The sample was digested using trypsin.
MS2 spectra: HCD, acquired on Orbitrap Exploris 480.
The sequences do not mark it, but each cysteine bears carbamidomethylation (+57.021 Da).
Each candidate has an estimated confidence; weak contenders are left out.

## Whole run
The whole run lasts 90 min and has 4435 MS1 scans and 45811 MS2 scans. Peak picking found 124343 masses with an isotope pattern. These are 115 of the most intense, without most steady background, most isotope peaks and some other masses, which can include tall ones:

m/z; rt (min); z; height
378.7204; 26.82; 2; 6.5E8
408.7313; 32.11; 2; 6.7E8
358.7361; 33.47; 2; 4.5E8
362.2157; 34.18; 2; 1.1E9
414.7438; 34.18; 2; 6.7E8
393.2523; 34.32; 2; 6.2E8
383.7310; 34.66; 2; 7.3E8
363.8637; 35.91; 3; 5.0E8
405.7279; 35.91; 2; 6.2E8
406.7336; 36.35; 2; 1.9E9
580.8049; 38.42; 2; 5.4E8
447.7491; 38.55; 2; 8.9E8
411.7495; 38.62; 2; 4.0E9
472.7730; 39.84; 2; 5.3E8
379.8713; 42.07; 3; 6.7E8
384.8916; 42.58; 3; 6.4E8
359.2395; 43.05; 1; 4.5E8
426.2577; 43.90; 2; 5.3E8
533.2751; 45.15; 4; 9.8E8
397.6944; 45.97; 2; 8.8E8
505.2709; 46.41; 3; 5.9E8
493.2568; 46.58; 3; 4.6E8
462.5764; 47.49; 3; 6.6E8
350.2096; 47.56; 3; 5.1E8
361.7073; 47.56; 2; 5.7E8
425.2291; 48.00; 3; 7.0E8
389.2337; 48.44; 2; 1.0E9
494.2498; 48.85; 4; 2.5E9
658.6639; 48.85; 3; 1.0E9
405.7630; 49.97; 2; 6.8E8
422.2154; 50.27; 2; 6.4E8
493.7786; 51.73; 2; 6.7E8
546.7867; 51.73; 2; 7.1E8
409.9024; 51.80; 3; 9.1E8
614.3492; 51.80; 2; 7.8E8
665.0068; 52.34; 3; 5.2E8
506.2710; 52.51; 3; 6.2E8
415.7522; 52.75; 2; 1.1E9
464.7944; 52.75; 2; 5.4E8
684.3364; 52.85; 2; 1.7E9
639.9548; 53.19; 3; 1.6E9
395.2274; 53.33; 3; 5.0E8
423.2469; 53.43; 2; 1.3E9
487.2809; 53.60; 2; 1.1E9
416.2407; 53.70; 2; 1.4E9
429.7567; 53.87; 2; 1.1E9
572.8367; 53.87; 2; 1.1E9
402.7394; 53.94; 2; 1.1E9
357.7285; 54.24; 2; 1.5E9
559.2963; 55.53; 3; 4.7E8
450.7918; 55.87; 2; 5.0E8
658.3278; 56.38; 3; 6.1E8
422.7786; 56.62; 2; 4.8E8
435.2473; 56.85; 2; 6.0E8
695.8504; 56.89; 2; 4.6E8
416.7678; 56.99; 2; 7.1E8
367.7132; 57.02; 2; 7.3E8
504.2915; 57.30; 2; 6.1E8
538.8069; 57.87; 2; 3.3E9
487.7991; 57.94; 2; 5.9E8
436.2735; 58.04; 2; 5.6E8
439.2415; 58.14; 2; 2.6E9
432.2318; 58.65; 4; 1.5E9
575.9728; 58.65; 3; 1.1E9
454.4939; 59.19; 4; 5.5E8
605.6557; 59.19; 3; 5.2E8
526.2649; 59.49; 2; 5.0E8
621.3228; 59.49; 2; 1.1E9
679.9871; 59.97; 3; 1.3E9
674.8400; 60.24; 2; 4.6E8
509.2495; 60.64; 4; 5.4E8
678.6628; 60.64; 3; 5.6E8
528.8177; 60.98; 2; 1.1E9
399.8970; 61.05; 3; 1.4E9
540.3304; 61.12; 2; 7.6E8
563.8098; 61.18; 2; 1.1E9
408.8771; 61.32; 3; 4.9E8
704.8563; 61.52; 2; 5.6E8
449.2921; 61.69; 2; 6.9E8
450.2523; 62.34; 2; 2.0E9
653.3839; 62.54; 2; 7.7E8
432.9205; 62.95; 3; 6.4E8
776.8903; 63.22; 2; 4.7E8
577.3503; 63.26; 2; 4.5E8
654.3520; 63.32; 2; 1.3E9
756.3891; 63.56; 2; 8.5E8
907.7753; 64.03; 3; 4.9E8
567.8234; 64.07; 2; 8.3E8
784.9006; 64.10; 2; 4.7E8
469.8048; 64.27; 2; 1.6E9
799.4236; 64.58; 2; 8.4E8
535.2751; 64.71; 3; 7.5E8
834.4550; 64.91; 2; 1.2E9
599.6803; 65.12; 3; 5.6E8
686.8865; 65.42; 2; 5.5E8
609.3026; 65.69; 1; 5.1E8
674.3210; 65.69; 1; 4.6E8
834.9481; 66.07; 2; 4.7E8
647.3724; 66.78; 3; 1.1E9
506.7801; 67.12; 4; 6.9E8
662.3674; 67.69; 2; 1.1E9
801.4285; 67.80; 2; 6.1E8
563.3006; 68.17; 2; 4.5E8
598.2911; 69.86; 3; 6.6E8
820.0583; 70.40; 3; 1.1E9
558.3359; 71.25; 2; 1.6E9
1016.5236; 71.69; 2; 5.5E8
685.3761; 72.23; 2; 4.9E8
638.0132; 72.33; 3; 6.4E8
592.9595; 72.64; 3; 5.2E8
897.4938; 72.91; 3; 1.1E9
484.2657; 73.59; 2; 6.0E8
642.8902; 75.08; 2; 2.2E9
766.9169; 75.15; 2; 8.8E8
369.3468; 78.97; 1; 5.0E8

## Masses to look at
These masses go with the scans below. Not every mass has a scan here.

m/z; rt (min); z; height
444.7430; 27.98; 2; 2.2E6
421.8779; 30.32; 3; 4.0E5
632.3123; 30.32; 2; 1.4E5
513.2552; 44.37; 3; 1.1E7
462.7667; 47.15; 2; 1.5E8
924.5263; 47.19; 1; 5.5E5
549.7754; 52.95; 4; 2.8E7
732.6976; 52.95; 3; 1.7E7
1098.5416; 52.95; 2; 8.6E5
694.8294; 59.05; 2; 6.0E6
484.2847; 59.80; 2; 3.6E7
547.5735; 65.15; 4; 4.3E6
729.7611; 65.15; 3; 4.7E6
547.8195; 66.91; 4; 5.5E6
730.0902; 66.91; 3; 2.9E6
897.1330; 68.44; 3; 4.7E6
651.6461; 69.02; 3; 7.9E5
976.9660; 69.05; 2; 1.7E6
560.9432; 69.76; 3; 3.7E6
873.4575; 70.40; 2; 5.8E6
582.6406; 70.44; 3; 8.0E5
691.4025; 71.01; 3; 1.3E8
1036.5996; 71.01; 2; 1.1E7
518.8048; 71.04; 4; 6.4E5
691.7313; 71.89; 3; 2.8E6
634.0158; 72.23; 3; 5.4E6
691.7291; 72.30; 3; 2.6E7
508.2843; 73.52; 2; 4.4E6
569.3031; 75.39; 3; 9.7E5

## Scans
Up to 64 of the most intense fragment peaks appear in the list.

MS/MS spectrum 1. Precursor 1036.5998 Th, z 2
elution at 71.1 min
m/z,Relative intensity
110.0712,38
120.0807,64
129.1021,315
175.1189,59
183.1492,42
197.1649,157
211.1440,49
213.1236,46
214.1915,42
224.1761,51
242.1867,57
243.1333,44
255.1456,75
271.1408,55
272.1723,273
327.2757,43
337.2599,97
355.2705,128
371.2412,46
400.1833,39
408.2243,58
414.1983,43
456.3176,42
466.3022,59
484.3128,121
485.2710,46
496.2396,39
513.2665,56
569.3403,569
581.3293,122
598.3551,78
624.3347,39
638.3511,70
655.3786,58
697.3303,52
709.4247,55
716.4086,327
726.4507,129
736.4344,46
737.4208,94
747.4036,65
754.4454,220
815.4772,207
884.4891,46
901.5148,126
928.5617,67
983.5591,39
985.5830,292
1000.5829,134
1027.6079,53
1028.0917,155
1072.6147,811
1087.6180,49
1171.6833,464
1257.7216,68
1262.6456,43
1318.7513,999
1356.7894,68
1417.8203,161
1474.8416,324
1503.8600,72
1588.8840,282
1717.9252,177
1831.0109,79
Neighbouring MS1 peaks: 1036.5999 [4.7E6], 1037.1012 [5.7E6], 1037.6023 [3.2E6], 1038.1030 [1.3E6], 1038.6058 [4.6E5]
Assignments: 175.1189 (y_1), 272.1723 (y_2), 371.2412 (y_3), 569.3403 (y_5), 716.4086 (y_6), 815.4772 (y_7), 928.5617 (y_8), 985.5830 (y_9), 1072.6147 (y_10), 1171.6833 (y_11), 1318.7513 (y_12), 1417.8203 (y_13), 1474.8416 (y_14), 1588.8840 (y_15), 1717.9252 (y_16), 1831.0109 (y_17), 242.1867 (b_2), 355.2705 (b_3), 484.3128 (b_4), 598.3551 (b_5), 655.3786 (b_6), 754.4454 (b_7), 901.5148 (b_8), 1000.5829 (b_9), 1087.6180 (b_10), 1257.7216 (b_12), 1356.7894 (b_13), 1503.8600 (b_14), 255.1456 (y_2-NH3), 224.1761 (b_2-H2O), 337.2599 (b_3-H2O), 466.3022 (b_4-H2O), 581.3293 (b_5-NH3), 638.3511 (b_6-NH3), 736.4344 (b_7-H2O), 737.4208 (b_7-NH3), 884.4891 (b_8-NH3), 983.5591 (b_9-NH3), 214.1915 (a_2), 327.2757 (a_3), 456.3176 (a_4), 726.4507 (a_7), 1028.0917 (p-NH3++), 243.1333 (int. LE), 271.1408 (int. NGV), 400.1833 (int. ENGV), 414.1983 (int. LENG), 120.0807 (imm(F))
Suggested sequence: KLLENGVFVSGIVFPTVPR [99%]

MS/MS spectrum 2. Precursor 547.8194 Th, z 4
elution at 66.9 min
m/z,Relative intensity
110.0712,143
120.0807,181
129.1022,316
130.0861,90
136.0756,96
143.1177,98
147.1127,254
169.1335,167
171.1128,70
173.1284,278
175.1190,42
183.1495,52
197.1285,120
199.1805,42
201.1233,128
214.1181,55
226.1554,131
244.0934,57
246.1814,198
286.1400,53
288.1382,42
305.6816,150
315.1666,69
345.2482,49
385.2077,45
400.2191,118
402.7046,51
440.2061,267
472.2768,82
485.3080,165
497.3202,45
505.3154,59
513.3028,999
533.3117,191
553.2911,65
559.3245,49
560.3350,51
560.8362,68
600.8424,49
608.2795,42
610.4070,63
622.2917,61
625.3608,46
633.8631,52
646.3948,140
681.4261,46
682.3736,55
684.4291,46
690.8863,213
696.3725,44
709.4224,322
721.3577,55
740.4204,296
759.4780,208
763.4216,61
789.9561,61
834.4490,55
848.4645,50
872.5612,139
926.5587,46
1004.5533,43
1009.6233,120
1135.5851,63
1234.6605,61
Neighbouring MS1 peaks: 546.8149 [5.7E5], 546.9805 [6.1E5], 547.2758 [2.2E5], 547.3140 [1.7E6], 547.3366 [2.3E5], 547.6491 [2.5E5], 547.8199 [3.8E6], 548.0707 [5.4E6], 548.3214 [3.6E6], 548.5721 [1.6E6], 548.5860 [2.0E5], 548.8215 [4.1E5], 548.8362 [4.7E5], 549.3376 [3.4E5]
Assignments: 147.1127 (y_1), 246.1814 (y_2), 345.2482 (y_3), 173.1284 (y_3++), 533.3117 (y_5), 646.3948 (y_6), 759.4780 (y_7), 872.5612 (y_8), 1009.6233 (y_9), 505.3154 (y_9++), 633.8631 (y_11++), 690.8863 (y_12++), 740.4204 (y_13++), 789.9561 (y_14++), 559.3245 (y_15+++), 400.2191 (b_4), 513.3028 (b_5), 305.6816 (b_6++), 709.4224 (b_7), 129.1022 (y_1-H2O), 130.0861 (y_1-NH3), 560.8362 (y_10-NH3++), 682.3736 (y_12-NH3++), 763.4216 (b_14-NH3++), 485.3080 (a_5), 681.4261 (a_7), 143.1177 (int. GL-CO), 169.1335 (int. PV-CO), 171.1128 (int. GL), 197.1285 (int. PV), 214.1181 (int. VN), 244.0934 (int. NE), 286.1400 (int. N[Deamidated]GL), 288.1382 (int. GMV), 385.2077 (int. VN[Deamidated]GL), 110.0712 (imm(H))
Suggested sequence: KVN[Deamidated]GLPVVNEQHLLIGMVVK [95%]

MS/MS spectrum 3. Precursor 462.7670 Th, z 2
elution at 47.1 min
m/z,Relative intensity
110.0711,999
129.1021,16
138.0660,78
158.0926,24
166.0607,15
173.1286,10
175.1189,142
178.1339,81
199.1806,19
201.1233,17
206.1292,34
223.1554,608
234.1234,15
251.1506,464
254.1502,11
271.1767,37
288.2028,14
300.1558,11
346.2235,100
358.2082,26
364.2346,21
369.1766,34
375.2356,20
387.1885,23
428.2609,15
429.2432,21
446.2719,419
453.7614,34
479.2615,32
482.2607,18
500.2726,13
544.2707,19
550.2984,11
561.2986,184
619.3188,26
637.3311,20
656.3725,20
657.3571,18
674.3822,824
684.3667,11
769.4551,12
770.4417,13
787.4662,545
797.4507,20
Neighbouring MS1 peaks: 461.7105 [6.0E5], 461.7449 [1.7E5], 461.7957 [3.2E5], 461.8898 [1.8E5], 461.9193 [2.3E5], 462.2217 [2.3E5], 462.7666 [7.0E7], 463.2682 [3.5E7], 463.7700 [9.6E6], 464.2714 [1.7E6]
Assignments: 175.1189 (y_1), 288.2028 (y_2), 375.2356 (y_3), 446.2719 (y_4), 561.2986 (y_5), 674.3822 (y_6), 787.4662 (y_7), 251.1506 (b_2), 364.2346 (b_3), 479.2615 (b_4), 550.2984 (b_5), 637.3311 (b_6), 158.0926 (y_1-NH3), 271.1767 (y_2-NH3), 358.2082 (y_3-NH3), 428.2609 (y_4-H2O), 429.2432 (y_4-NH3), 544.2707 (y_5-NH3), 656.3725 (y_6-H2O), 657.3571 (y_6-NH3), 769.4551 (y_7-H2O), 770.4417 (y_7-NH3), 346.2235 (b_3-H2O), 619.3188 (b_6-H2O), 223.1554 (a_2), 453.7614 (p-H2O++), 173.1286 (int. SI-CO), 201.1233 (int. SI), 300.1558 (int. LDA), 387.1885 (int. LDAS), 110.0711 (imm(H))
Suggested sequence: HLLDASIR [99%]

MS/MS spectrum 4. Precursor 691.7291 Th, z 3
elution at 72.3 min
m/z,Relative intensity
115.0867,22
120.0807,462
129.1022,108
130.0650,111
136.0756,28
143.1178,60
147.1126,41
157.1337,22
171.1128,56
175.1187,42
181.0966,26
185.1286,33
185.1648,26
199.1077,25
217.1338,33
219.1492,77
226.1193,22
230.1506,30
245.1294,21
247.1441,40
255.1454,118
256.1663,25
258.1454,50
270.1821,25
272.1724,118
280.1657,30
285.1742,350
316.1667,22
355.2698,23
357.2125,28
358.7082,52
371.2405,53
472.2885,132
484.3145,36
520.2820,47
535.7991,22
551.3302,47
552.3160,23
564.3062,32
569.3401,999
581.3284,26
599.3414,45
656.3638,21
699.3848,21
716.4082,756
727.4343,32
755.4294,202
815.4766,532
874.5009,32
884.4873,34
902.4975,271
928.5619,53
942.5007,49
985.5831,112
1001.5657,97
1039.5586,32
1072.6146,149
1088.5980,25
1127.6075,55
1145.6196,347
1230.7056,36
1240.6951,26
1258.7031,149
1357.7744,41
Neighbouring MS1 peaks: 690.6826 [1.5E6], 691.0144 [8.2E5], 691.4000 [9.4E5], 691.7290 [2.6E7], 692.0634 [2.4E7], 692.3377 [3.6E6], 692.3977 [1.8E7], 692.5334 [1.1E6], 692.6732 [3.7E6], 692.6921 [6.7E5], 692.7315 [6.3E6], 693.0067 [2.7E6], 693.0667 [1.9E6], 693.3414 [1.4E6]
Compared with scan 1, this peptide measures about 0.98 Da heavier. The peaks in common include scan 1's y_2, y_3, y_5, y_6, y_7, y_8, y_9 and y_10. Shifted by that mass: that scan's b_5 to 599.3414, b_6 to 656.3638, b_7 to 755.4294, b_8 to 902.4975, b_9 to 1001.5657.
Assignments: 175.1187 (y_1), 272.1724 (y_2), 371.2405 (y_3), 472.2885 (y_4), 569.3401 (y_5), 285.1742 (y_5++), 716.4082 (y_6), 358.7082 (y_6++), 815.4766 (y_7), 928.5619 (y_8), 985.5831 (y_9), 1072.6146 (y_10), 355.2698 (b_3), 484.3145 (b_4), 599.3414 (b_5), 656.3638 (b_6), 755.4294 (b_7), 902.4975 (b_8), 1001.5657 (b_9), 1088.5980 (b_10), 1145.6196 (b_11), 1258.7031 (b_12), 1357.7744 (b_13), 255.1454 (y_2-NH3), 551.3302 (y_5-H2O), 552.3160 (y_5-NH3), 699.3848 (y_6-NH3), 581.3284 (b_5-H2O), 884.4873 (b_8-H2O), 535.7991 (b_10-H2O++), 1127.6075 (b_11-H2O), 564.3062 (b_11-H2O++), 1240.6951 (b_12-H2O), 727.4343 (a_7), 874.5009 (a_8), 1230.7056 (a_12), 143.1178 (int. GI-CO), 171.1128 (int. GI), 181.0966 (int. PT-H2O), 199.1077 (int. PT), 217.1338 (int. FP-CO), 219.1492 (int. VF-CO), 245.1294 (int. FP), 247.1441 (int. VF), 258.1454 (int. SGI), 270.1821 (int. GIV), 357.2125 (int. VSGI), 120.0807 (imm(F))
Suggested sequence: KLLEN[Deamidated]GVFVSGIVFPTVPR [99%]

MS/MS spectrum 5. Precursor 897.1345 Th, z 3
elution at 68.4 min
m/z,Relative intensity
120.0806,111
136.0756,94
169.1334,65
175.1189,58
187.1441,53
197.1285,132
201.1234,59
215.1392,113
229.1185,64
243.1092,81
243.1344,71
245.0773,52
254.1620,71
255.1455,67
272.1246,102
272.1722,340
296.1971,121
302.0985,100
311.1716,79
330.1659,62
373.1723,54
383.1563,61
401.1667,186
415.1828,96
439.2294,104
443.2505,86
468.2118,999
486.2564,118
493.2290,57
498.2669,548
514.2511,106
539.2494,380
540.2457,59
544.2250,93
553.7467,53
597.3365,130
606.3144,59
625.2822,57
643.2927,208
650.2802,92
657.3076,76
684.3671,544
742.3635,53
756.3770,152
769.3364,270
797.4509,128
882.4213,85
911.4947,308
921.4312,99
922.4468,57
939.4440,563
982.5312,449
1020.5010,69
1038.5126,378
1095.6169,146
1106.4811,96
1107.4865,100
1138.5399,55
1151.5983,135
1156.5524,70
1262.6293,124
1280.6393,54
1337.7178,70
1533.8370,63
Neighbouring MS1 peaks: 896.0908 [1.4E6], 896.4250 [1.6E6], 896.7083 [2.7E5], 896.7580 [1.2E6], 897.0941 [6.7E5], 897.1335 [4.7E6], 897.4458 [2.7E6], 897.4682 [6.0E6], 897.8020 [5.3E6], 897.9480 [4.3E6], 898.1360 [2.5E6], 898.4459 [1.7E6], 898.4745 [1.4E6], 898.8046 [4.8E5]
Assignments: 175.1189 (y_1), 272.1722 (y_2), 498.2669 (y_4), 597.3365 (y_5), 684.3671 (y_6), 797.4509 (y_7), 911.4947 (y_8), 982.5312 (y_9), 1095.6169 (y_10), 1337.7178 (y_12), 1533.8370 (y_14), 215.1392 (b_2), 443.2505 (b_4), 606.3144 (b_5), 1156.5524 (b_10), 254.1620 (y_2-H2O), 255.1455 (y_2-NH3), 197.1285 (b_2-H2O), 296.1971 (b_3-H2O), 1138.5399 (b_10-H2O), 187.1441 (a_2), 311.1716 (int. PVN), 330.1659 (int. TVE), 439.2294 (int. PVNQ), 493.2290 (int. TVEY), 136.0756 (imm(Y))
Suggested sequence: ITVEYYGTQTPVNQLANISVPEPR [99%]

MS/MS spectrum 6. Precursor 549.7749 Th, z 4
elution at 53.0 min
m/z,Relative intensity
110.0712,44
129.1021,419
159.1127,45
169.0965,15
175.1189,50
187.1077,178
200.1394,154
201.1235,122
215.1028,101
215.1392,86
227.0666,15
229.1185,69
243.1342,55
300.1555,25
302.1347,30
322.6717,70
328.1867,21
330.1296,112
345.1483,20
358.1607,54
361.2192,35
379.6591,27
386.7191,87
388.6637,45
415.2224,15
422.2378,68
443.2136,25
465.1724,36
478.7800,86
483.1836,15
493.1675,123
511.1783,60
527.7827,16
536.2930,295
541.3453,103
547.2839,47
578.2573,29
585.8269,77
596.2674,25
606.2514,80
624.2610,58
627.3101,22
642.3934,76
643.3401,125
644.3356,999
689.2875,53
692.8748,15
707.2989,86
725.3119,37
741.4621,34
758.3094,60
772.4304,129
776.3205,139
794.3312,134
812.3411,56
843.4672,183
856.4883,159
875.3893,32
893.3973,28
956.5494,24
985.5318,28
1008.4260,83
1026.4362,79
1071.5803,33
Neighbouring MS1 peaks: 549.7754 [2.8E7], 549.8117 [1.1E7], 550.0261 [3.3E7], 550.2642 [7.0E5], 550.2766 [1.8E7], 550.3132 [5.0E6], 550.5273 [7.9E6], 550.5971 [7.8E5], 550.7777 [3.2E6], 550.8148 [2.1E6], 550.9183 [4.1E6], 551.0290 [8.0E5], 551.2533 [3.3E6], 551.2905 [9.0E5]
Assignments: 175.1189 (y_1), 361.2192 (y_3), 547.2839 (y_5), 644.3356 (y_6), 322.6717 (y_6++), 772.4304 (y_7), 386.7191 (y_7++), 843.4672 (y_8), 422.2378 (y_8++), 956.5494 (y_9), 478.7800 (y_9++), 1071.5803 (y_10), 536.2930 (y_10++), 585.8269 (y_11++), 643.3401 (y_12++), 692.8748 (y_13++), 511.1783 (b_4), 624.2610 (b_5), 725.3119 (b_6), 812.3411 (b_7), 1026.4362 (b_9), 627.3101 (y_6-NH3), 527.7827 (y_10-NH3++), 227.0666 (b_2-H2O), 493.1675 (b_4-H2O), 606.2514 (b_5-H2O), 707.2989 (b_6-H2O), 794.3312 (b_7-H2O), 893.3973 (b_8-H2O), 1008.4260 (b_9-H2O), 483.1836 (a_4), 596.2674 (a_5), 159.1127 (int. SV-CO), 169.0965 (int. SV-H2O), 187.1077 (int. SV), 200.1394 (int. AK), 201.1235 (int. DI-CO), 215.1028 (int. VD), 215.1392 (int. LT), 229.1185 (int. DI), 300.1555 (int. DIA), 302.1347 (int. SVD), 328.1867 (int. VDI), 330.1296 (int. DVD), 443.2136 (int. DVDI), 110.0712 (imm(H))
Suggested sequence: EDEHLTSVDVDIAKPGESVR [99%]
Likely also present: LEDVTPGIVR, 2+, precursor 549.81. Ions: 243.1342 (b_2), 358.1607 (b_3), 541.3453 (y_5), 642.3934 (y_6), 741.4621 (y_7), 856.4883 (y_8), 985.5318 (y_9)

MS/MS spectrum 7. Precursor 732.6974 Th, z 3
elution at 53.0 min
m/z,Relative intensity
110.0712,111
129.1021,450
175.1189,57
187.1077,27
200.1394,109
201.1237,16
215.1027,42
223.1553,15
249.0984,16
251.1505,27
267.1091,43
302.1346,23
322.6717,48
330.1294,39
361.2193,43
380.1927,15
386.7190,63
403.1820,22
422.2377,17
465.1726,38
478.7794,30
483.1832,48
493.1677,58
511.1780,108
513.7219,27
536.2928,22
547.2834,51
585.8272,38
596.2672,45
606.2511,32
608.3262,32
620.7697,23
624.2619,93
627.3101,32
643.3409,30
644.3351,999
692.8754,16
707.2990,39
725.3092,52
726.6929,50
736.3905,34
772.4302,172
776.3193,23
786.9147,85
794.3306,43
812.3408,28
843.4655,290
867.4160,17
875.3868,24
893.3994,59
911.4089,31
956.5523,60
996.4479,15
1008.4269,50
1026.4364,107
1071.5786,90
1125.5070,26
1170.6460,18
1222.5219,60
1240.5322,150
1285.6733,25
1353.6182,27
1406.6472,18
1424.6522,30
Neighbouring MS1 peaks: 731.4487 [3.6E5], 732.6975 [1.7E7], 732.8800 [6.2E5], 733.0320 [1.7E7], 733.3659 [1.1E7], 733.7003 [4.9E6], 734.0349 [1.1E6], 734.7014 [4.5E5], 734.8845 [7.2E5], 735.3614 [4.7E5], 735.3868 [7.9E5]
Same neutral mass as scan 6, at another charge and at about the same time. Recurring here: that scan's y_8++, y_9, y_9++, y_10, y_10++, y_11++, y_12++ and y_13++.
Assignments: 175.1189 (y_1), 361.2193 (y_3), 547.2834 (y_5), 644.3351 (y_6), 322.6717 (y_6++), 772.4302 (y_7), 386.7190 (y_7++), 843.4655 (y_8), 422.2377 (y_8++), 956.5523 (y_9), 478.7794 (y_9++), 1071.5786 (y_10), 536.2928 (y_10++), 1170.6460 (y_11), 585.8272 (y_11++), 1285.6733 (y_12), 643.3409 (y_12++), 692.8754 (y_13++), 736.3905 (y_14++), 786.9147 (y_15++), 608.3262 (y_17+++), 511.1780 (b_4), 624.2619 (b_5), 725.3092 (b_6), 812.3408 (b_7), 911.4089 (b_8), 1026.4364 (b_9), 513.7219 (b_9++), 1125.5070 (b_10), 1240.5322 (b_11), 620.7697 (b_11++), 1353.6182 (b_12), 1424.6522 (b_13), 627.3101 (y_6-NH3), 493.1677 (b_4-H2O), 606.2511 (b_5-H2O), 707.2990 (b_6-H2O), 794.3306 (b_7-H2O), 893.3994 (b_8-H2O), 1008.4269 (b_9-H2O), 1222.5219 (b_11-H2O), 1406.6472 (b_13-H2O), 483.1832 (a_4), 596.2672 (a_5), 726.6929 (p-H2O+++), 187.1077 (int. SV), 200.1394 (int. AK), 215.1027 (int. VD), 223.1553 (int. HL-CO), 249.0984 (int. EH-H2O), 251.1505 (int. HL), 267.1091 (int. EH), 302.1346 (int. SVD), 330.1294 (int. DVD), 380.1927 (int. EHL), 403.1820 (int. TSVD), 110.0712 (imm(H))
Suggested sequence: EDEHLTSVDVDIAKPGESVR [99%]

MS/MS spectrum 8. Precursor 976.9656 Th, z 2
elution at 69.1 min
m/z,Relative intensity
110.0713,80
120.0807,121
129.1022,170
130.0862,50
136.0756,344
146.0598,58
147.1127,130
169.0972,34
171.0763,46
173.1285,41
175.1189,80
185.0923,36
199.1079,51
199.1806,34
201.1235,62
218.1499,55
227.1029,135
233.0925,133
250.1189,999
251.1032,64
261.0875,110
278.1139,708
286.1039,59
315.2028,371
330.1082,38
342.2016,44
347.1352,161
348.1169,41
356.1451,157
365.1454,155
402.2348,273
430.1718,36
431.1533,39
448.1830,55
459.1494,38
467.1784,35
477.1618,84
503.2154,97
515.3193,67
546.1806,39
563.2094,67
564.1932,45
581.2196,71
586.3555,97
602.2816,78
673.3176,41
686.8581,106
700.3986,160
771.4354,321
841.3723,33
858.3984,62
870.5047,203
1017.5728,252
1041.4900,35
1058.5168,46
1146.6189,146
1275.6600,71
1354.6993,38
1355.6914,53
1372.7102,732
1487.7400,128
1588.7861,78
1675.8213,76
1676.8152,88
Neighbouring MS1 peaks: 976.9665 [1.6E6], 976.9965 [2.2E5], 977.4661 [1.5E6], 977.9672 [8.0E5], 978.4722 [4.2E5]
Assignments: 147.1127 (y_1), 218.1499 (y_2), 315.2028 (y_3), 402.2348 (y_4), 515.3193 (y_5), 586.3555 (y_6), 700.3986 (y_7), 771.4354 (y_8), 870.5047 (y_9), 1017.5728 (y_10), 1146.6189 (y_11), 1275.6600 (y_12), 1372.7102 (y_13), 686.8581 (y_13++), 1487.7400 (y_14), 1588.7861 (y_15), 1675.8213 (y_16), 278.1139 (b_2), 365.1454 (b_3), 581.2196 (b_5), 129.1022 (y_1-H2O), 130.0862 (y_1-NH3), 201.1235 (y_2-NH3), 1354.6993 (y_13-H2O), 1355.6914 (y_13-NH3), 261.0875 (b_2-NH3), 347.1352 (b_3-H2O), 348.1169 (b_3-NH3), 448.1830 (b_4-H2O), 563.2094 (b_5-H2O), 564.1932 (b_5-NH3), 250.1189 (a_2), 169.0972 (int. PA), 185.0923 (int. SP), 199.1079 (int. PE-CO), 227.1029 (int. PE), 233.0925 (int. YS-H2O), 251.1032 (int. YS), 356.1451 (int. PEE), 467.1784 (int. YSTD), 503.2154 (int. PEEF), 602.2816 (int. PEEFV), 673.3176 (int. PEEFVA), 120.0807 (imm(F)), 136.0756 (imm(Y)), 1676.8152 (y_16 isotope)
Suggested sequence: NYSTDPEEFVANALSPAK [99%]

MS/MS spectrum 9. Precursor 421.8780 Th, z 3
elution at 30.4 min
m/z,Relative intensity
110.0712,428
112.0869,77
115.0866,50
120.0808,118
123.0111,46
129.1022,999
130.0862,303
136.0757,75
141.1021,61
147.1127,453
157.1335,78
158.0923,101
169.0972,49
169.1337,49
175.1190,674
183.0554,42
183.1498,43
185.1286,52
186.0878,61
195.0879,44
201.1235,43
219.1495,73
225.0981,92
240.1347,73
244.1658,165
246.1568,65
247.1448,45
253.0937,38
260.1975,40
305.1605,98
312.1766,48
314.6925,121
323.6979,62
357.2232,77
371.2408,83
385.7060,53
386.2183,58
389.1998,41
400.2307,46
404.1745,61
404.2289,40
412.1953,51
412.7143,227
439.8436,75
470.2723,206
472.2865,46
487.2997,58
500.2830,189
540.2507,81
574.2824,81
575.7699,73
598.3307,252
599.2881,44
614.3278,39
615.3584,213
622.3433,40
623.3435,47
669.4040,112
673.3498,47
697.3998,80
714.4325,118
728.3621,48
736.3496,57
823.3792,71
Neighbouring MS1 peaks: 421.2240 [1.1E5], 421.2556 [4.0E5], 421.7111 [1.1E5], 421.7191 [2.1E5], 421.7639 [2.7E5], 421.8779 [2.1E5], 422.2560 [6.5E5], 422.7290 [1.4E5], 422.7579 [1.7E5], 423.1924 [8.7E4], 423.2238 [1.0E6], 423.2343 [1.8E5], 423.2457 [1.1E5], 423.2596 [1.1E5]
Assignments: 175.1190 (y_1), 246.1568 (y_2), 599.2881 (y_5), 736.3496 (y_6), 823.3792 (y_7), 412.1953 (y_7++), 540.2507 (y_11++), 575.7699 (y_12++), 185.1286 (b_2), 158.0923 (y_1-NH3), 157.1335 (a_2), 186.0878 (int. AGG), 110.0712 (imm(H)), 112.0869 (imm(R-NH3))
Suggested sequence: IAGGAASHSEHAR [99%]

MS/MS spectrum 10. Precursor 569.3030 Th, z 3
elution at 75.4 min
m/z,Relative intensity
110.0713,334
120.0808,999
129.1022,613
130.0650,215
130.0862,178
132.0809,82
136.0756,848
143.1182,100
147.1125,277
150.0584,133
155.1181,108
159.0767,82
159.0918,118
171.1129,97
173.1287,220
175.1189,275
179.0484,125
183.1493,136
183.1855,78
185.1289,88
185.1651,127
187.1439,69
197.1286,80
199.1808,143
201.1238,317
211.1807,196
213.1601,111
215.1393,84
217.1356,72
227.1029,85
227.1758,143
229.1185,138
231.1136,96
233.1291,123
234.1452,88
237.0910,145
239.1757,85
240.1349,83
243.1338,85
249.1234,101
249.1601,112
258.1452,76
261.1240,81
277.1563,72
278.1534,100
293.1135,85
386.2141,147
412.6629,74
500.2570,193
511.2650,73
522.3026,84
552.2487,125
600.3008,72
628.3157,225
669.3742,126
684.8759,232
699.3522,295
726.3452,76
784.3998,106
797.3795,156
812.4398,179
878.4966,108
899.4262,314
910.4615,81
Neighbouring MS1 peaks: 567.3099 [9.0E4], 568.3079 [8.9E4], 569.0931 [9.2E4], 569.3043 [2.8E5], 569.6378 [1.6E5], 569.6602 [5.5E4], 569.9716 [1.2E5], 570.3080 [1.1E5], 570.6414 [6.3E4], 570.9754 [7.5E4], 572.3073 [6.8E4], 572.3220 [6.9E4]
Assignments: 175.1189 (y_1), 386.2141 (y_3), 500.2570 (y_4), 628.3157 (y_5), 699.3522 (y_6), 812.4398 (y_7), 600.3008 (b_5-H2O), 249.1234 (a_2), 120.0808 (imm(F)), 136.0756 (imm(Y))
Suggested sequence: EFDLLLYLAQNPNR [90%]

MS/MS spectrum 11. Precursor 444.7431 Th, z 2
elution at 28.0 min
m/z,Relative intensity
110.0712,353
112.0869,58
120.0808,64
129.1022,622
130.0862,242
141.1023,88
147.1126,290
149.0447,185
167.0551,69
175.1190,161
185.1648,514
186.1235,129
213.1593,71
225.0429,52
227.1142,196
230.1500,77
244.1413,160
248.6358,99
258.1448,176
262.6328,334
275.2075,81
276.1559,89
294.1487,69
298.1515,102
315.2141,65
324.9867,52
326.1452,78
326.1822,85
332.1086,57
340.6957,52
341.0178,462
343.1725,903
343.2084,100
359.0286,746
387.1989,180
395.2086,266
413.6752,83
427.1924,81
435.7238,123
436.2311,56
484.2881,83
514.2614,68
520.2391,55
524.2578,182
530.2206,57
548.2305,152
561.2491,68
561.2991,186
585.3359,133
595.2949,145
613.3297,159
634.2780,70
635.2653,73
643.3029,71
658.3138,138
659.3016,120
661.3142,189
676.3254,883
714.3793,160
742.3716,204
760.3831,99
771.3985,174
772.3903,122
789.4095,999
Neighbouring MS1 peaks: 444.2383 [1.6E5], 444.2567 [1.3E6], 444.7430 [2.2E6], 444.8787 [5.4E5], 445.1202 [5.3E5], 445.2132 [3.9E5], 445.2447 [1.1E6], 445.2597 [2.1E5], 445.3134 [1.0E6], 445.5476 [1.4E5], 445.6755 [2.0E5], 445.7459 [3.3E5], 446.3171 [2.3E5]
Assignments: 147.1126 (y_1), 276.1559 (y_2), 561.2991 (y_4), 676.3254 (y_5), 789.4095 (y_6), 395.2086 (y_6++), 213.1593 (b_2), 484.2881 (b_4), 613.3297 (b_5), 742.3716 (b_6), 129.1022 (y_1-H2O), 130.0862 (y_1-NH3), 258.1448 (y_2-H2O), 658.3138 (y_5-H2O), 659.3016 (y_5-NH3), 771.3985 (y_6-H2O), 772.3903 (y_6-NH3), 185.1648 (a_2), 585.3359 (a_5), 714.3793 (a_6), 436.2311 (p-NH3++), 514.2614 (int. LDRE), 530.2206 (int. DREE), 112.0869 (imm(R-NH3))
Suggested sequence: VLDREEK [99%]

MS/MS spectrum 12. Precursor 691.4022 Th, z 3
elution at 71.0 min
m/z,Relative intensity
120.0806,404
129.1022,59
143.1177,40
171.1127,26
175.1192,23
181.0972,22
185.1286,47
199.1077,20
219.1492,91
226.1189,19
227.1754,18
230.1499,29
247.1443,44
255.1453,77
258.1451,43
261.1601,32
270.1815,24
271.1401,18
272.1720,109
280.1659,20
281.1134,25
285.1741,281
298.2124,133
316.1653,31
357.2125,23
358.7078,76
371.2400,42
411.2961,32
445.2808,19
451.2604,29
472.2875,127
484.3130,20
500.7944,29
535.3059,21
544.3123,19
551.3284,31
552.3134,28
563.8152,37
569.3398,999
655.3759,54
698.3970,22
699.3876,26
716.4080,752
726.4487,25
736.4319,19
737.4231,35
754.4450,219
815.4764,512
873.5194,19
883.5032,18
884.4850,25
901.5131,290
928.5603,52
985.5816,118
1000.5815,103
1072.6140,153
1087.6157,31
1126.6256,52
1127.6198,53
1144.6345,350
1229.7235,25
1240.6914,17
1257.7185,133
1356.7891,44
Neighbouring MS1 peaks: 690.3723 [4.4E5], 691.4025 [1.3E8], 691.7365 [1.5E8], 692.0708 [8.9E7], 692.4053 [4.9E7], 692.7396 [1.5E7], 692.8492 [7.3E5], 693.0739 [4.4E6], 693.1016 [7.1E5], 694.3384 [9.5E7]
The same neutral mass as scan 1, at another charge and at about the same time. Shared peaks include that scan's y_2, y_3, y_5, y_6, y_7, y_8, y_9 and y_10.
Assignments: 175.1192 (y_1), 272.1720 (y_2), 371.2400 (y_3), 472.2875 (y_4), 569.3398 (y_5), 285.1741 (y_5++), 716.4080 (y_6), 358.7078 (y_6++), 815.4764 (y_7), 928.5603 (y_8), 985.5816 (y_9), 1072.6140 (y_10), 484.3130 (b_4), 655.3759 (b_6), 754.4450 (b_7), 901.5131 (b_8), 451.2604 (b_8++), 1000.5815 (b_9), 500.7944 (b_9++), 1087.6157 (b_10), 544.3123 (b_10++), 1144.6345 (b_11), 1257.7185 (b_12), 1356.7891 (b_13), 255.1453 (y_2-NH3), 551.3284 (y_5-H2O), 552.3134 (y_5-NH3), 698.3970 (y_6-H2O), 699.3876 (y_6-NH3), 736.4319 (b_7-H2O), 737.4231 (b_7-NH3), 883.5032 (b_8-H2O), 884.4850 (b_8-NH3), 535.3059 (b_10-H2O++), 1126.6256 (b_11-H2O), 563.8152 (b_11-H2O++), 1240.6914 (b_12-NH3), 726.4487 (a_7), 873.5194 (a_8), 1229.7235 (a_12), 143.1177 (int. GI-CO), 171.1127 (int. GI), 181.0972 (int. PT-H2O), 199.1077 (int. PT), 219.1492 (int. VF-CO), 227.1754 (int. LL), 247.1443 (int. VF), 258.1451 (int. SGI), 270.1815 (int. GIV), 271.1401 (int. NGV), 357.2125 (int. VSGI), 120.0806 (imm(F)), 1127.6198 (b_11-H2O isotope)
Suggested sequence: KLLENGVFVSGIVFPTVPR [99%]

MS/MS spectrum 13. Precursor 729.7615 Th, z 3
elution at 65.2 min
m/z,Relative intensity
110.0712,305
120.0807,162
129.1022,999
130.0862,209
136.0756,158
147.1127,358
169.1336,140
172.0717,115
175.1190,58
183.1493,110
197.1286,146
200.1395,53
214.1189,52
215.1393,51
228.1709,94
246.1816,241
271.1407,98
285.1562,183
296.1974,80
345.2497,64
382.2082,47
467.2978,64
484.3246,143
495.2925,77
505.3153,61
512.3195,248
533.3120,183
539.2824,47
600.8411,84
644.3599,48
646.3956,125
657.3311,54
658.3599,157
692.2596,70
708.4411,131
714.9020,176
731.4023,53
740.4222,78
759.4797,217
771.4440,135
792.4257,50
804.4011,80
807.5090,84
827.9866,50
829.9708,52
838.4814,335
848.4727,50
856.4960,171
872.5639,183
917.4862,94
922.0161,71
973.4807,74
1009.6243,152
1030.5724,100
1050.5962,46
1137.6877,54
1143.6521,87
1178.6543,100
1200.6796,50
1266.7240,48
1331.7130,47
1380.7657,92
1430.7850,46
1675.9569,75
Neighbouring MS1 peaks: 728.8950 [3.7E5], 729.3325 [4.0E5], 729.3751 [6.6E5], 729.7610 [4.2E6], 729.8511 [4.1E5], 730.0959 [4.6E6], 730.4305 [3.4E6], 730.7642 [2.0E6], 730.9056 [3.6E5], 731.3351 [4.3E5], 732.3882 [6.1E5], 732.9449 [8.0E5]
Relative to scan 2, the neutral mass is about 0.99 Da lighter. The peaks in common include scan 2's y_3, y_5, y_6, y_7, y_8, y_9, y_9++ and y_13++. Shifted by that mass: scan 2's b_5 to 512.3195, b_7 to 708.4411.
Assignments: 147.1127 (y_1), 246.1816 (y_2), 345.2497 (y_3), 533.3120 (y_5), 646.3956 (y_6), 759.4797 (y_7), 872.5639 (y_8), 1009.6243 (y_9), 505.3153 (y_9++), 1137.6877 (y_10), 1266.7240 (y_11), 1380.7657 (y_12), 740.4222 (y_13++), 1675.9569 (y_15), 838.4814 (y_15++), 228.1709 (b_2), 512.3195 (b_5), 708.4411 (b_7), 807.5090 (b_8), 1050.5962 (b_10), 1178.6543 (b_11), 658.3599 (b_12++), 714.9020 (b_13++), 771.4440 (b_14++), 827.9866 (b_15++), 856.4960 (b_16++), 922.0161 (b_17++), 129.1022 (y_1-H2O), 130.0862 (y_1-NH3), 829.9708 (y_15-NH3++), 382.2082 (b_4-NH3), 495.2925 (b_5-NH3), 484.3246 (a_5), 169.1336 (int. PV-CO), 172.0717 (int. NG), 197.1286 (int. PV), 214.1189 (int. VN), 271.1407 (int. VNG), 285.1562 (int. NGL), 296.1974 (int. PVV), 539.2824 (int. PVVNE), 110.0712 (imm(H))
Suggested sequence: KVNGLPVVNEQHLLIGMVVK [99%]

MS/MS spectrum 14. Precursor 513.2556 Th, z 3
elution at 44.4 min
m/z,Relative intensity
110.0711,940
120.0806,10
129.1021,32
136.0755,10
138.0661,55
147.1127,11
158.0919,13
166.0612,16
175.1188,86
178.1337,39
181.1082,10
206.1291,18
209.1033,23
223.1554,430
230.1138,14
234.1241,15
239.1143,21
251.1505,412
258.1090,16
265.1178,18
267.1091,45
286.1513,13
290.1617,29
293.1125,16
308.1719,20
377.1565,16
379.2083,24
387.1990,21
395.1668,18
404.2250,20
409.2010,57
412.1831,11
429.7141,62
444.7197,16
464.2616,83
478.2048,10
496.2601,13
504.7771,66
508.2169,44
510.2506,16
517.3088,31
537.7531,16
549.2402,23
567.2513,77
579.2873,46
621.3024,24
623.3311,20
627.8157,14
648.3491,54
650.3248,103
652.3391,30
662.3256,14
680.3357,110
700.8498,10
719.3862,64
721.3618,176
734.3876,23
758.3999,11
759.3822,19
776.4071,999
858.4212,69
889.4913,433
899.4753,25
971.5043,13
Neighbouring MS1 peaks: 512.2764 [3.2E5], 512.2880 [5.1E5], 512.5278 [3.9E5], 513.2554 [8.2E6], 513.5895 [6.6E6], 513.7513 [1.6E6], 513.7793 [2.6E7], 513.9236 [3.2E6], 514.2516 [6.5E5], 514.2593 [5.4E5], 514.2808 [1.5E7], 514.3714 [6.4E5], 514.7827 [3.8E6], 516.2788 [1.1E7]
Assignments: 175.1188 (y_1), 464.2616 (y_4), 579.2873 (y_5), 650.3248 (y_6), 721.3618 (y_7), 858.4212 (y_8), 429.7141 (y_8++), 971.5043 (y_9), 700.8498 (y_13++), 267.1091 (b_2), 395.1668 (b_3), 567.2513 (b_5), 680.3357 (b_6), 409.2010 (b_7++), 444.7197 (b_8++), 537.7531 (b_10++), 158.0919 (y_1-NH3), 627.8157 (y_12-NH3++), 377.1565 (b_3-H2O), 478.2048 (b_4-H2O), 549.2402 (b_5-H2O), 662.3256 (b_6-H2O), 239.1143 (a_2), 652.3391 (a_6), 258.1090 (int. AAD), 110.0711 (imm(H)), 120.0806 (imm(F))
Suggested sequence: HEQTAIHAADAFAR [99%]

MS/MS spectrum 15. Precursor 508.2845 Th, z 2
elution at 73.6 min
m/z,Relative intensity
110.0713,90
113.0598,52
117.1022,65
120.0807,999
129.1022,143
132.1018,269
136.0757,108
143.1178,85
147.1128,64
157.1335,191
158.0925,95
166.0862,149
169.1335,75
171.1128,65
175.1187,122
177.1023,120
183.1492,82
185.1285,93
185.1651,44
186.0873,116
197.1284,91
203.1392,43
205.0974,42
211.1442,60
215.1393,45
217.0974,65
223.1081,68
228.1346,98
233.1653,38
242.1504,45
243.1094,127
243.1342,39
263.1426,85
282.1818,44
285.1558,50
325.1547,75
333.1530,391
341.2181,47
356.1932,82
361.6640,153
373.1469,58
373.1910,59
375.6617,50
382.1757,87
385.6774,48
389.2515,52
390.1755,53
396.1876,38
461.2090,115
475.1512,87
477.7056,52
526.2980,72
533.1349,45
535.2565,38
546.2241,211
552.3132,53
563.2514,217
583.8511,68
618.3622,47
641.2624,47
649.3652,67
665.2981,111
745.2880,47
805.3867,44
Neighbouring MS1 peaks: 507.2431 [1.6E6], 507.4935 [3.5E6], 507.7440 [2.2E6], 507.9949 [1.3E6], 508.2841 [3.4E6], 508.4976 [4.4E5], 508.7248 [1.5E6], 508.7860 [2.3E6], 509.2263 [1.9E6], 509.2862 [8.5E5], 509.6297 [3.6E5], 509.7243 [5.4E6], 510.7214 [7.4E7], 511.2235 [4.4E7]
Assignments: 132.1018 (y_1), 263.1426 (y_2), 186.0873 (b_2), 243.1094 (b_3), 356.1932 (b_4), 526.2980 (b_6), 373.1910 (y_3-H2O), 158.0925 (a_2)
Suggested sequence: NAGLLGVQML [85%]

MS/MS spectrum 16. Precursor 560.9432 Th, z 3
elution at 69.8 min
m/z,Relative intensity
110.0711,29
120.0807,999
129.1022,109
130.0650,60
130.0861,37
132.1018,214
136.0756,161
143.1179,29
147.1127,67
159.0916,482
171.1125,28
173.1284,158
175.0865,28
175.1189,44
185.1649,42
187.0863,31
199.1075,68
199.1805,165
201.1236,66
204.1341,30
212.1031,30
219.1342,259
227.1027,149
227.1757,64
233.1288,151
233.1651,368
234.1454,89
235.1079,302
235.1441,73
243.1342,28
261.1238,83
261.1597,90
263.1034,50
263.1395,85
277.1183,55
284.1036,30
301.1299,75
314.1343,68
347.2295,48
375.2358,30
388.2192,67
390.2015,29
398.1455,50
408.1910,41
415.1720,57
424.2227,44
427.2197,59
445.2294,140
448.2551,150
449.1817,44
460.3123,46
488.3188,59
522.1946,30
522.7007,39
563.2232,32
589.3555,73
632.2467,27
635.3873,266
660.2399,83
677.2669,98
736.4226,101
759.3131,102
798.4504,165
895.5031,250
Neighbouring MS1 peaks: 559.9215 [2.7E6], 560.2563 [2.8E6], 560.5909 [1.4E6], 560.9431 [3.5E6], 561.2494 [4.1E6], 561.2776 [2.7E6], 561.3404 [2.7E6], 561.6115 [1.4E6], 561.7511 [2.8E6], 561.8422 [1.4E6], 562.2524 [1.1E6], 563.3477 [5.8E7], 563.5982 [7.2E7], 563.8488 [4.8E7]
Assignments: 147.1127 (y_1), 234.1454 (y_2), 347.2295 (y_3), 460.3123 (y_4), 589.3555 (y_5), 736.4226 (y_6), 759.3131 (b_7), 129.1022 (y_1-H2O), 130.0861 (y_1-NH3), 227.1027 (b_2-NH3), 314.1343 (b_6-NH3++), 390.2015 (int. FEL), 449.1817 (int. DWF), 120.0807 (imm(F)), 159.0916 (imm(W))
Suggested sequence: KDDVGEDWFELISK [99%]

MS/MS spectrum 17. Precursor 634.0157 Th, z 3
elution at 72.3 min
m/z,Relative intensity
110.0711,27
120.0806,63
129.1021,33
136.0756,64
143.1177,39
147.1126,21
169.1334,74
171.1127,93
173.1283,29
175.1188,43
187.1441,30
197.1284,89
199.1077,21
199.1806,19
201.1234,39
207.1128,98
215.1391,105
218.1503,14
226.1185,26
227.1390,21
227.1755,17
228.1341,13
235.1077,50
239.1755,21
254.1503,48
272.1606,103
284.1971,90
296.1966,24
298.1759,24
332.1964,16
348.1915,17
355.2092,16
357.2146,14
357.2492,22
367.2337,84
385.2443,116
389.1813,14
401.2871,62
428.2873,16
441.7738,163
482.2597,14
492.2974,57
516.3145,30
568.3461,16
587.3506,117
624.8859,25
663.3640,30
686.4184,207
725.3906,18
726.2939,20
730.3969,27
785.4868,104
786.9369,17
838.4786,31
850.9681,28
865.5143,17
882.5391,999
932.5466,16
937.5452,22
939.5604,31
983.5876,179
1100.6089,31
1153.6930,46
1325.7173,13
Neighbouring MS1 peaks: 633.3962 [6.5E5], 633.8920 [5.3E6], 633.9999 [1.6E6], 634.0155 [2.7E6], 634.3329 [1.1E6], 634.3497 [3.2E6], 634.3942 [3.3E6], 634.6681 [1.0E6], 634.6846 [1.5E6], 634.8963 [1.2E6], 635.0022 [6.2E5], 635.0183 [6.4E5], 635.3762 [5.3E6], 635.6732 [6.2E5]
Assignments: 147.1126 (y_1), 218.1503 (y_2), 355.2092 (y_3), 725.3906 (y_6), 838.4786 (y_7), 937.5452 (y_8), 1100.6089 (y_9), 1325.7173 (y_11), 663.3640 (y_11++), 235.1077 (b_2), 348.1915 (b_3), 129.1021 (y_1-H2O), 201.1234 (y_2-NH3), 207.1128 (a_2), 110.0711 (imm(H)), 120.0806 (imm(F)), 136.0756 (imm(Y))
Suggested sequence: SFLLNPQYVIQELHAK [90%]

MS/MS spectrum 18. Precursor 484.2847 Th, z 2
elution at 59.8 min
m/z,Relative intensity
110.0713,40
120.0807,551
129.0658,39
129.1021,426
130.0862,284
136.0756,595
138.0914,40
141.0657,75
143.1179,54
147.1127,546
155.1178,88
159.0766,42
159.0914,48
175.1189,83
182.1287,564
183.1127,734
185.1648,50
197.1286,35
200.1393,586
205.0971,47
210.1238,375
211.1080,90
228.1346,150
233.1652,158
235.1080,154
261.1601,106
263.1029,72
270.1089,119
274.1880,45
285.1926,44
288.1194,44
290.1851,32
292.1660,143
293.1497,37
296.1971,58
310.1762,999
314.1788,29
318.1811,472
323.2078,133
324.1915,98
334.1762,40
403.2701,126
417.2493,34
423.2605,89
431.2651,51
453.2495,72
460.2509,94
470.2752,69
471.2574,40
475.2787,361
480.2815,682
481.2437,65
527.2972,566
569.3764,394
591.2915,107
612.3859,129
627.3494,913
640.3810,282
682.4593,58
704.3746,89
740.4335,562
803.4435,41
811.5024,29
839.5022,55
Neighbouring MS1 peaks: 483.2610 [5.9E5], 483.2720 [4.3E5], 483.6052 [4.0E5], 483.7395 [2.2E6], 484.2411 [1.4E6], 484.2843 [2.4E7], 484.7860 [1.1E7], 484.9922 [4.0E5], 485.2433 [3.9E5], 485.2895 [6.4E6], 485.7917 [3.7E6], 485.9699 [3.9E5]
Assignments: 147.1127 (y_1), 310.1762 (y_2), 423.2605 (y_3), 480.2815 (y_4), 627.3494 (y_5), 314.1788 (y_5++), 740.4335 (y_6), 839.5022 (y_7), 228.1346 (b_2), 129.1021 (y_1-H2O), 130.0862 (y_1-NH3), 292.1660 (y_2-H2O), 293.1497 (y_2-NH3), 210.1238 (b_2-H2O), 211.1080 (b_2-NH3), 323.2078 (b_3-H2O), 324.1915 (b_3-NH3), 470.2752 (b_4-H2O), 471.2574 (b_4-NH3), 527.2972 (b_5-H2O), 640.3810 (b_6-H2O), 803.4435 (b_7-H2O), 200.1393 (a_2), 475.2787 (p-H2O++), 205.0971 (int. FG), 233.1652 (int. IF-CO), 261.1601 (int. IF), 318.1811 (int. IFG), 334.1762 (int. GIY), 417.2493 (int. VIFG), 431.2651 (int. IFGI), 481.2437 (int. FGIY), 120.0807 (imm(F)), 136.0756 (imm(Y))
Suggested sequence: QVIFGIYK [99%]

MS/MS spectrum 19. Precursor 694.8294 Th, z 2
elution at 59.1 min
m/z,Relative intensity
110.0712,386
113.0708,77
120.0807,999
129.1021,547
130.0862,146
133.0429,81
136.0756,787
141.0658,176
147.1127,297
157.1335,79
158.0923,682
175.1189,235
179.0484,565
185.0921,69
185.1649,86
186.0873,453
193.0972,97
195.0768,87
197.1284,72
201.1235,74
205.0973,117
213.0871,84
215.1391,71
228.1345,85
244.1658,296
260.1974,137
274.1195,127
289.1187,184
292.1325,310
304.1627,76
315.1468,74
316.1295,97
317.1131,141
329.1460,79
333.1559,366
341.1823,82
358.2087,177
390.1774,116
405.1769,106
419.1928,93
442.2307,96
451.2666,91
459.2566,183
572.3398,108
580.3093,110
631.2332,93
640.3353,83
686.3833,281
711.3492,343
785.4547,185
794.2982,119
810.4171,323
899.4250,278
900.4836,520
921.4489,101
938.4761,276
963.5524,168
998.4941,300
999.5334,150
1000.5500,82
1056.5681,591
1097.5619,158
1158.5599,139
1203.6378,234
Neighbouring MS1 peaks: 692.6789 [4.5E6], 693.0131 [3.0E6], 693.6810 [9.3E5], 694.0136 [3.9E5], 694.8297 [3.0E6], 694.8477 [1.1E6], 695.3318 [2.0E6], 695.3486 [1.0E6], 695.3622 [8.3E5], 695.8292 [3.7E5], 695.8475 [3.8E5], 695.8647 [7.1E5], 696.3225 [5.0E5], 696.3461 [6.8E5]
Assignments: 175.1189 (y_1), 451.2666 (y_3), 580.3093 (y_4), 711.3492 (y_5), 810.4171 (y_6), 938.4761 (y_7), 1158.5599 (y_9), 158.0923 (y_1-NH3), 921.4489 (y_7-NH3), 213.0871 (b_2-H2O), 136.0756 (imm(Y))
Suggested sequence: ETGYQVMELYR [99%]
Likely also present: NAFGVDVNLTNPK, 2+, precursor 694.86. Ions: 147.1127 (y_1), 186.0873 (b_2), 244.1658 (y_2), 333.1559 (b_3), 358.2087 (y_3), 390.1774 (b_4), 459.2566 (y_4), 572.3398 (y_5), 686.3833 (y_6), 785.4547 (y_7), 900.4836 (y_8), 1056.5681 (y_10), 1203.6378 (y_11)

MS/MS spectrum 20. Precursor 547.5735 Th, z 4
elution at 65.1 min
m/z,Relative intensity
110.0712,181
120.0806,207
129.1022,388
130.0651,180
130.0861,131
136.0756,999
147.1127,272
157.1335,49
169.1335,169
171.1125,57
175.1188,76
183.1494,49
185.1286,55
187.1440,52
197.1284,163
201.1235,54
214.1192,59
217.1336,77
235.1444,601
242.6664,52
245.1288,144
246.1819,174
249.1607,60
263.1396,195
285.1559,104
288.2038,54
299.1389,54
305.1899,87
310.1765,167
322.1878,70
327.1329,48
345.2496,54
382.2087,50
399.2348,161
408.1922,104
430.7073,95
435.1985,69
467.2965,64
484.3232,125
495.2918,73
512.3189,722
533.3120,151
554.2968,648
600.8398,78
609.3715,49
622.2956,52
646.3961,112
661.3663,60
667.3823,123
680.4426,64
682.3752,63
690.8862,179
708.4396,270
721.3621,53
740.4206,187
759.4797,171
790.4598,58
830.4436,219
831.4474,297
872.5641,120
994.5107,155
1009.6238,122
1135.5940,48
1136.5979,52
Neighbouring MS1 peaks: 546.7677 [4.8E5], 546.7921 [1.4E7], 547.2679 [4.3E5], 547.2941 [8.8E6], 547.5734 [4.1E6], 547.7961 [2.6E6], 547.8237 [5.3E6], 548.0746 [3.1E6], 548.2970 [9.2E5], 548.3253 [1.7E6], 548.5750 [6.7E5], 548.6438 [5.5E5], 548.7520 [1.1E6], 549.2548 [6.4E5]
Same neutral mass as scan 13, in a different charge state and at about the same time. Shared peaks include that scan's y_2, y_3, y_5, y_6, y_7, y_8, y_9 and y_13++.
Assignments: 147.1127 (y_1), 246.1819 (y_2), 345.2496 (y_3), 533.3120 (y_5), 646.3961 (y_6), 759.4797 (y_7), 872.5641 (y_8), 1009.6238 (y_9), 690.8862 (y_12++), 740.4206 (y_13++), 399.2348 (b_4), 512.3189 (b_5), 609.3715 (b_6), 305.1899 (b_6++), 708.4396 (b_7), 129.1022 (y_1-H2O), 130.0861 (y_1-NH3), 682.3752 (y_12-NH3++), 382.2087 (b_4-NH3), 495.2918 (b_5-NH3), 484.3232 (a_5), 680.4426 (a_7), 285.1559 (int. NGL), 110.0712 (imm(H))
Suggested sequence: KVNGLPVVNEQHLLIGMVVK [99%]

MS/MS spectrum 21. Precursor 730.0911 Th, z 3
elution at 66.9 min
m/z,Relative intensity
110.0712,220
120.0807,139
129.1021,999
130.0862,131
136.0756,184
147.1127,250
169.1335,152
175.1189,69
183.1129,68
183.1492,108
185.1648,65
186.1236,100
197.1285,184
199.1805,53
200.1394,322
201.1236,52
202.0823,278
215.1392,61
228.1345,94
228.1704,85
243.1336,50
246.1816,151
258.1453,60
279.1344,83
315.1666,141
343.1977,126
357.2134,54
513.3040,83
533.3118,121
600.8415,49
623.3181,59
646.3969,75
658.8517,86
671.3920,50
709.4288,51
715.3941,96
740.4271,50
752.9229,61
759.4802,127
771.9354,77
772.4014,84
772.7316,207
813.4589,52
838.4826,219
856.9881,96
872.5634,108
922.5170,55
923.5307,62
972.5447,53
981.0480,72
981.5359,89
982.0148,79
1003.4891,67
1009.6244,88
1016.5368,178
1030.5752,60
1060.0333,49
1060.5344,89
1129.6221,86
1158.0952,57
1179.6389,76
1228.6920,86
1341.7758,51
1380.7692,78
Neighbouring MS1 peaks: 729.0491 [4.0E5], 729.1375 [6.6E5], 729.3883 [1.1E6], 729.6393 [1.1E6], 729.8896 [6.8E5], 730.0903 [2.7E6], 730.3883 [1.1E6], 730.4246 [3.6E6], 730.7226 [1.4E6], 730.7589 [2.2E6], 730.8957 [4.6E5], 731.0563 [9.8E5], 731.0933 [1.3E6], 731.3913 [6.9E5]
Same neutral mass as scan 2, at another charge and at about the same time. Recurring here: that scan's y_1, y_2, y_5, y_6, y_7, y_8, y_9 and y_13++.
Assignments: 147.1127 (y_1), 246.1816 (y_2), 533.3118 (y_5), 646.3969 (y_6), 759.4802 (y_7), 872.5634 (y_8), 1009.6244 (y_9), 1380.7692 (y_12), 740.4271 (y_13++), 838.4826 (y_15++), 923.5307 (y_17++), 981.0480 (y_18++), 1030.5752 (y_19++), 228.1704 (b_2), 343.1977 (b_3), 513.3040 (b_5), 709.4288 (b_7), 1179.6389 (b_11), 658.8517 (b_12++), 715.3941 (b_13++), 771.9354 (b_14++), 856.9881 (b_16++), 922.5170 (b_17++), 129.1021 (y_1-H2O), 130.0862 (y_1-NH3), 110.0712 (imm(H))
Suggested sequence: KVN[Deamidated]GLPVVNEQHLLIGMVVK [99%]

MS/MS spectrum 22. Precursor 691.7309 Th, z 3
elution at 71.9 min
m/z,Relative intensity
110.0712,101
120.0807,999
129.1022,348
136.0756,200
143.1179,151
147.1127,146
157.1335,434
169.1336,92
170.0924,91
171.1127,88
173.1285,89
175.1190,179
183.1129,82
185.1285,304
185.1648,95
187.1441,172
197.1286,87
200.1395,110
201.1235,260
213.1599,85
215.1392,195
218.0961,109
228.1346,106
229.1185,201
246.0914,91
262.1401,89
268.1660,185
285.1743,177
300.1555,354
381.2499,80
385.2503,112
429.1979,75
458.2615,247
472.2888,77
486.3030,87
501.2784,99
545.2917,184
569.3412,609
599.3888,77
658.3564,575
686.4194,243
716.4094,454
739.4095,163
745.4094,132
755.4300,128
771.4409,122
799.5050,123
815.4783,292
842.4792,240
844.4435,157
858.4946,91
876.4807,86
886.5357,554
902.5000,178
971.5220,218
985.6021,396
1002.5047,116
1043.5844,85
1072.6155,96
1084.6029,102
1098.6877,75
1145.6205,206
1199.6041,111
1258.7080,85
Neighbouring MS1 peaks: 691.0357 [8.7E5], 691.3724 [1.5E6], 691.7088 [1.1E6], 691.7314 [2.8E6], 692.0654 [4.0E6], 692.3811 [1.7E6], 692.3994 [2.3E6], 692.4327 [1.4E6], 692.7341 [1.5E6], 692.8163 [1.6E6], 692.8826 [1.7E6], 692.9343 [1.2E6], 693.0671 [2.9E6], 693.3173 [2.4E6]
Same precursor as scan 4 and at about the same time. The peaks in common include that scan's b_12, y_1, y_4, y_5, y_5++, y_6, y_7 and y_10.
Assignments: 175.1190 (y_1), 472.2888 (y_4), 569.3412 (y_5), 285.1743 (y_5++), 716.4094 (y_6), 815.4783 (y_7), 1072.6155 (y_10), 755.4300 (b_7), 902.5000 (b_8), 1145.6205 (b_11), 1258.7080 (b_12), 228.1346 (y_4-NH3++), 169.1336 (b_3-H2O++), 120.0807 (imm(F))
Suggested sequence: KLLEN[Deamidated]GVFVSGIVFPTVPR [90%]

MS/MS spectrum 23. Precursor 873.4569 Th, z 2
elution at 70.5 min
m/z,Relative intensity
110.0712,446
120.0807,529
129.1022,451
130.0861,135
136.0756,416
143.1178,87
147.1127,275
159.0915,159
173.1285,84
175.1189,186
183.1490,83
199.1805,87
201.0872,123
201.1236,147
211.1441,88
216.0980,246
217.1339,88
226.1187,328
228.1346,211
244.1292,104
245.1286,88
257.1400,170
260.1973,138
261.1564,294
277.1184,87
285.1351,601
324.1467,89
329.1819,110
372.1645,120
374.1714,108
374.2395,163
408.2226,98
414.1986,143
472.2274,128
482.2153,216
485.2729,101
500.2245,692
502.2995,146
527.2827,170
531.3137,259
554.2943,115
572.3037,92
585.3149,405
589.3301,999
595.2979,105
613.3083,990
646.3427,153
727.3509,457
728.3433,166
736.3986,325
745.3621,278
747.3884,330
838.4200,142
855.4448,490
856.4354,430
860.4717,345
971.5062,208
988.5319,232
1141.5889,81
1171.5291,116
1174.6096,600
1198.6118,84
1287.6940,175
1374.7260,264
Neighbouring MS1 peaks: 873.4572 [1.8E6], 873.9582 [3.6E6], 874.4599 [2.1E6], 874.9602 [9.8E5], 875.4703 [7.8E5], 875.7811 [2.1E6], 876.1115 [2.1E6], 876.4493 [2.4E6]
Assignments: 147.1127 (y_1), 260.1973 (y_2), 531.3137 (y_5), 646.3427 (y_6), 747.3884 (y_7), 860.4717 (y_8), 988.5319 (y_9), 1174.6096 (y_10), 1287.6940 (y_11), 1374.7260 (y_12), 244.1292 (b_3), 572.3037 (b_6), 129.1022 (y_1-H2O), 130.0861 (y_1-NH3), 971.5062 (y_9-NH3), 226.1187 (b_3-H2O), 554.2943 (b_6-H2O), 329.1819 (int. QSL), 159.0915 (imm(W))
Suggested sequence: GSVQSLWQLTDGDVLK [99%]

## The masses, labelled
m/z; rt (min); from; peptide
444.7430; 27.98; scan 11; VLDREEK
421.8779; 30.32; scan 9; IAGGAASHSEHAR
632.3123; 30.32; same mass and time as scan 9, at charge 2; IAGGAASHSEHAR
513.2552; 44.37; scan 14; HEQTAIHAADAFAR
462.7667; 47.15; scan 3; HLLDASIR
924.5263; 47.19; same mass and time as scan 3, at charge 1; HLLDASIR
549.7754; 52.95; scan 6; EDEHLTSVDVDIAKPGESVR
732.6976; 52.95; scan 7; EDEHLTSVDVDIAKPGESVR
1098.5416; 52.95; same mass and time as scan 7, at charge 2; EDEHLTSVDVDIAKPGESVR
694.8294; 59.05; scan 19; ETGYQVMELYR
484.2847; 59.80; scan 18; QVIFGIYK
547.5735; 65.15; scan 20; KVNGLPVVNEQHLLIGMVVK
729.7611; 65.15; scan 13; KVNGLPVVNEQHLLIGMVVK
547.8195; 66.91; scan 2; KVN[Deamidated]GLPVVNEQHLLIGMVVK
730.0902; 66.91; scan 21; KVN[Deamidated]GLPVVNEQHLLIGMVVK
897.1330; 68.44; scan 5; ITVEYYGTQTPVNQLANISVPEPR
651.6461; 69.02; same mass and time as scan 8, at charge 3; NYSTDPEEFVANALSPAK
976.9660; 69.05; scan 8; NYSTDPEEFVANALSPAK
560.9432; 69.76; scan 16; KDDVGEDWFELISK
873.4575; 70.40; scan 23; GSVQSLWQLTDGDVLK
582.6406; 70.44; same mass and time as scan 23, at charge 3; GSVQSLWQLTDGDVLK
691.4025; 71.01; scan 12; KLLENGVFVSGIVFPTVPR
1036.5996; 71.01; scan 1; KLLENGVFVSGIVFPTVPR
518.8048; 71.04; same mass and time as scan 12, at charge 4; KLLENGVFVSGIVFPTVPR
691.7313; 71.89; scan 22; KLLEN[Deamidated]GVFVSGIVFPTVPR
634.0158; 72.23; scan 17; SFLLNPQYVIQELHAK
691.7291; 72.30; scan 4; KLLEN[Deamidated]GVFVSGIVFPTVPR
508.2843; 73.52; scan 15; NAGLLGVQML
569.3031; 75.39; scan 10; EFDLLLYLAQNPNR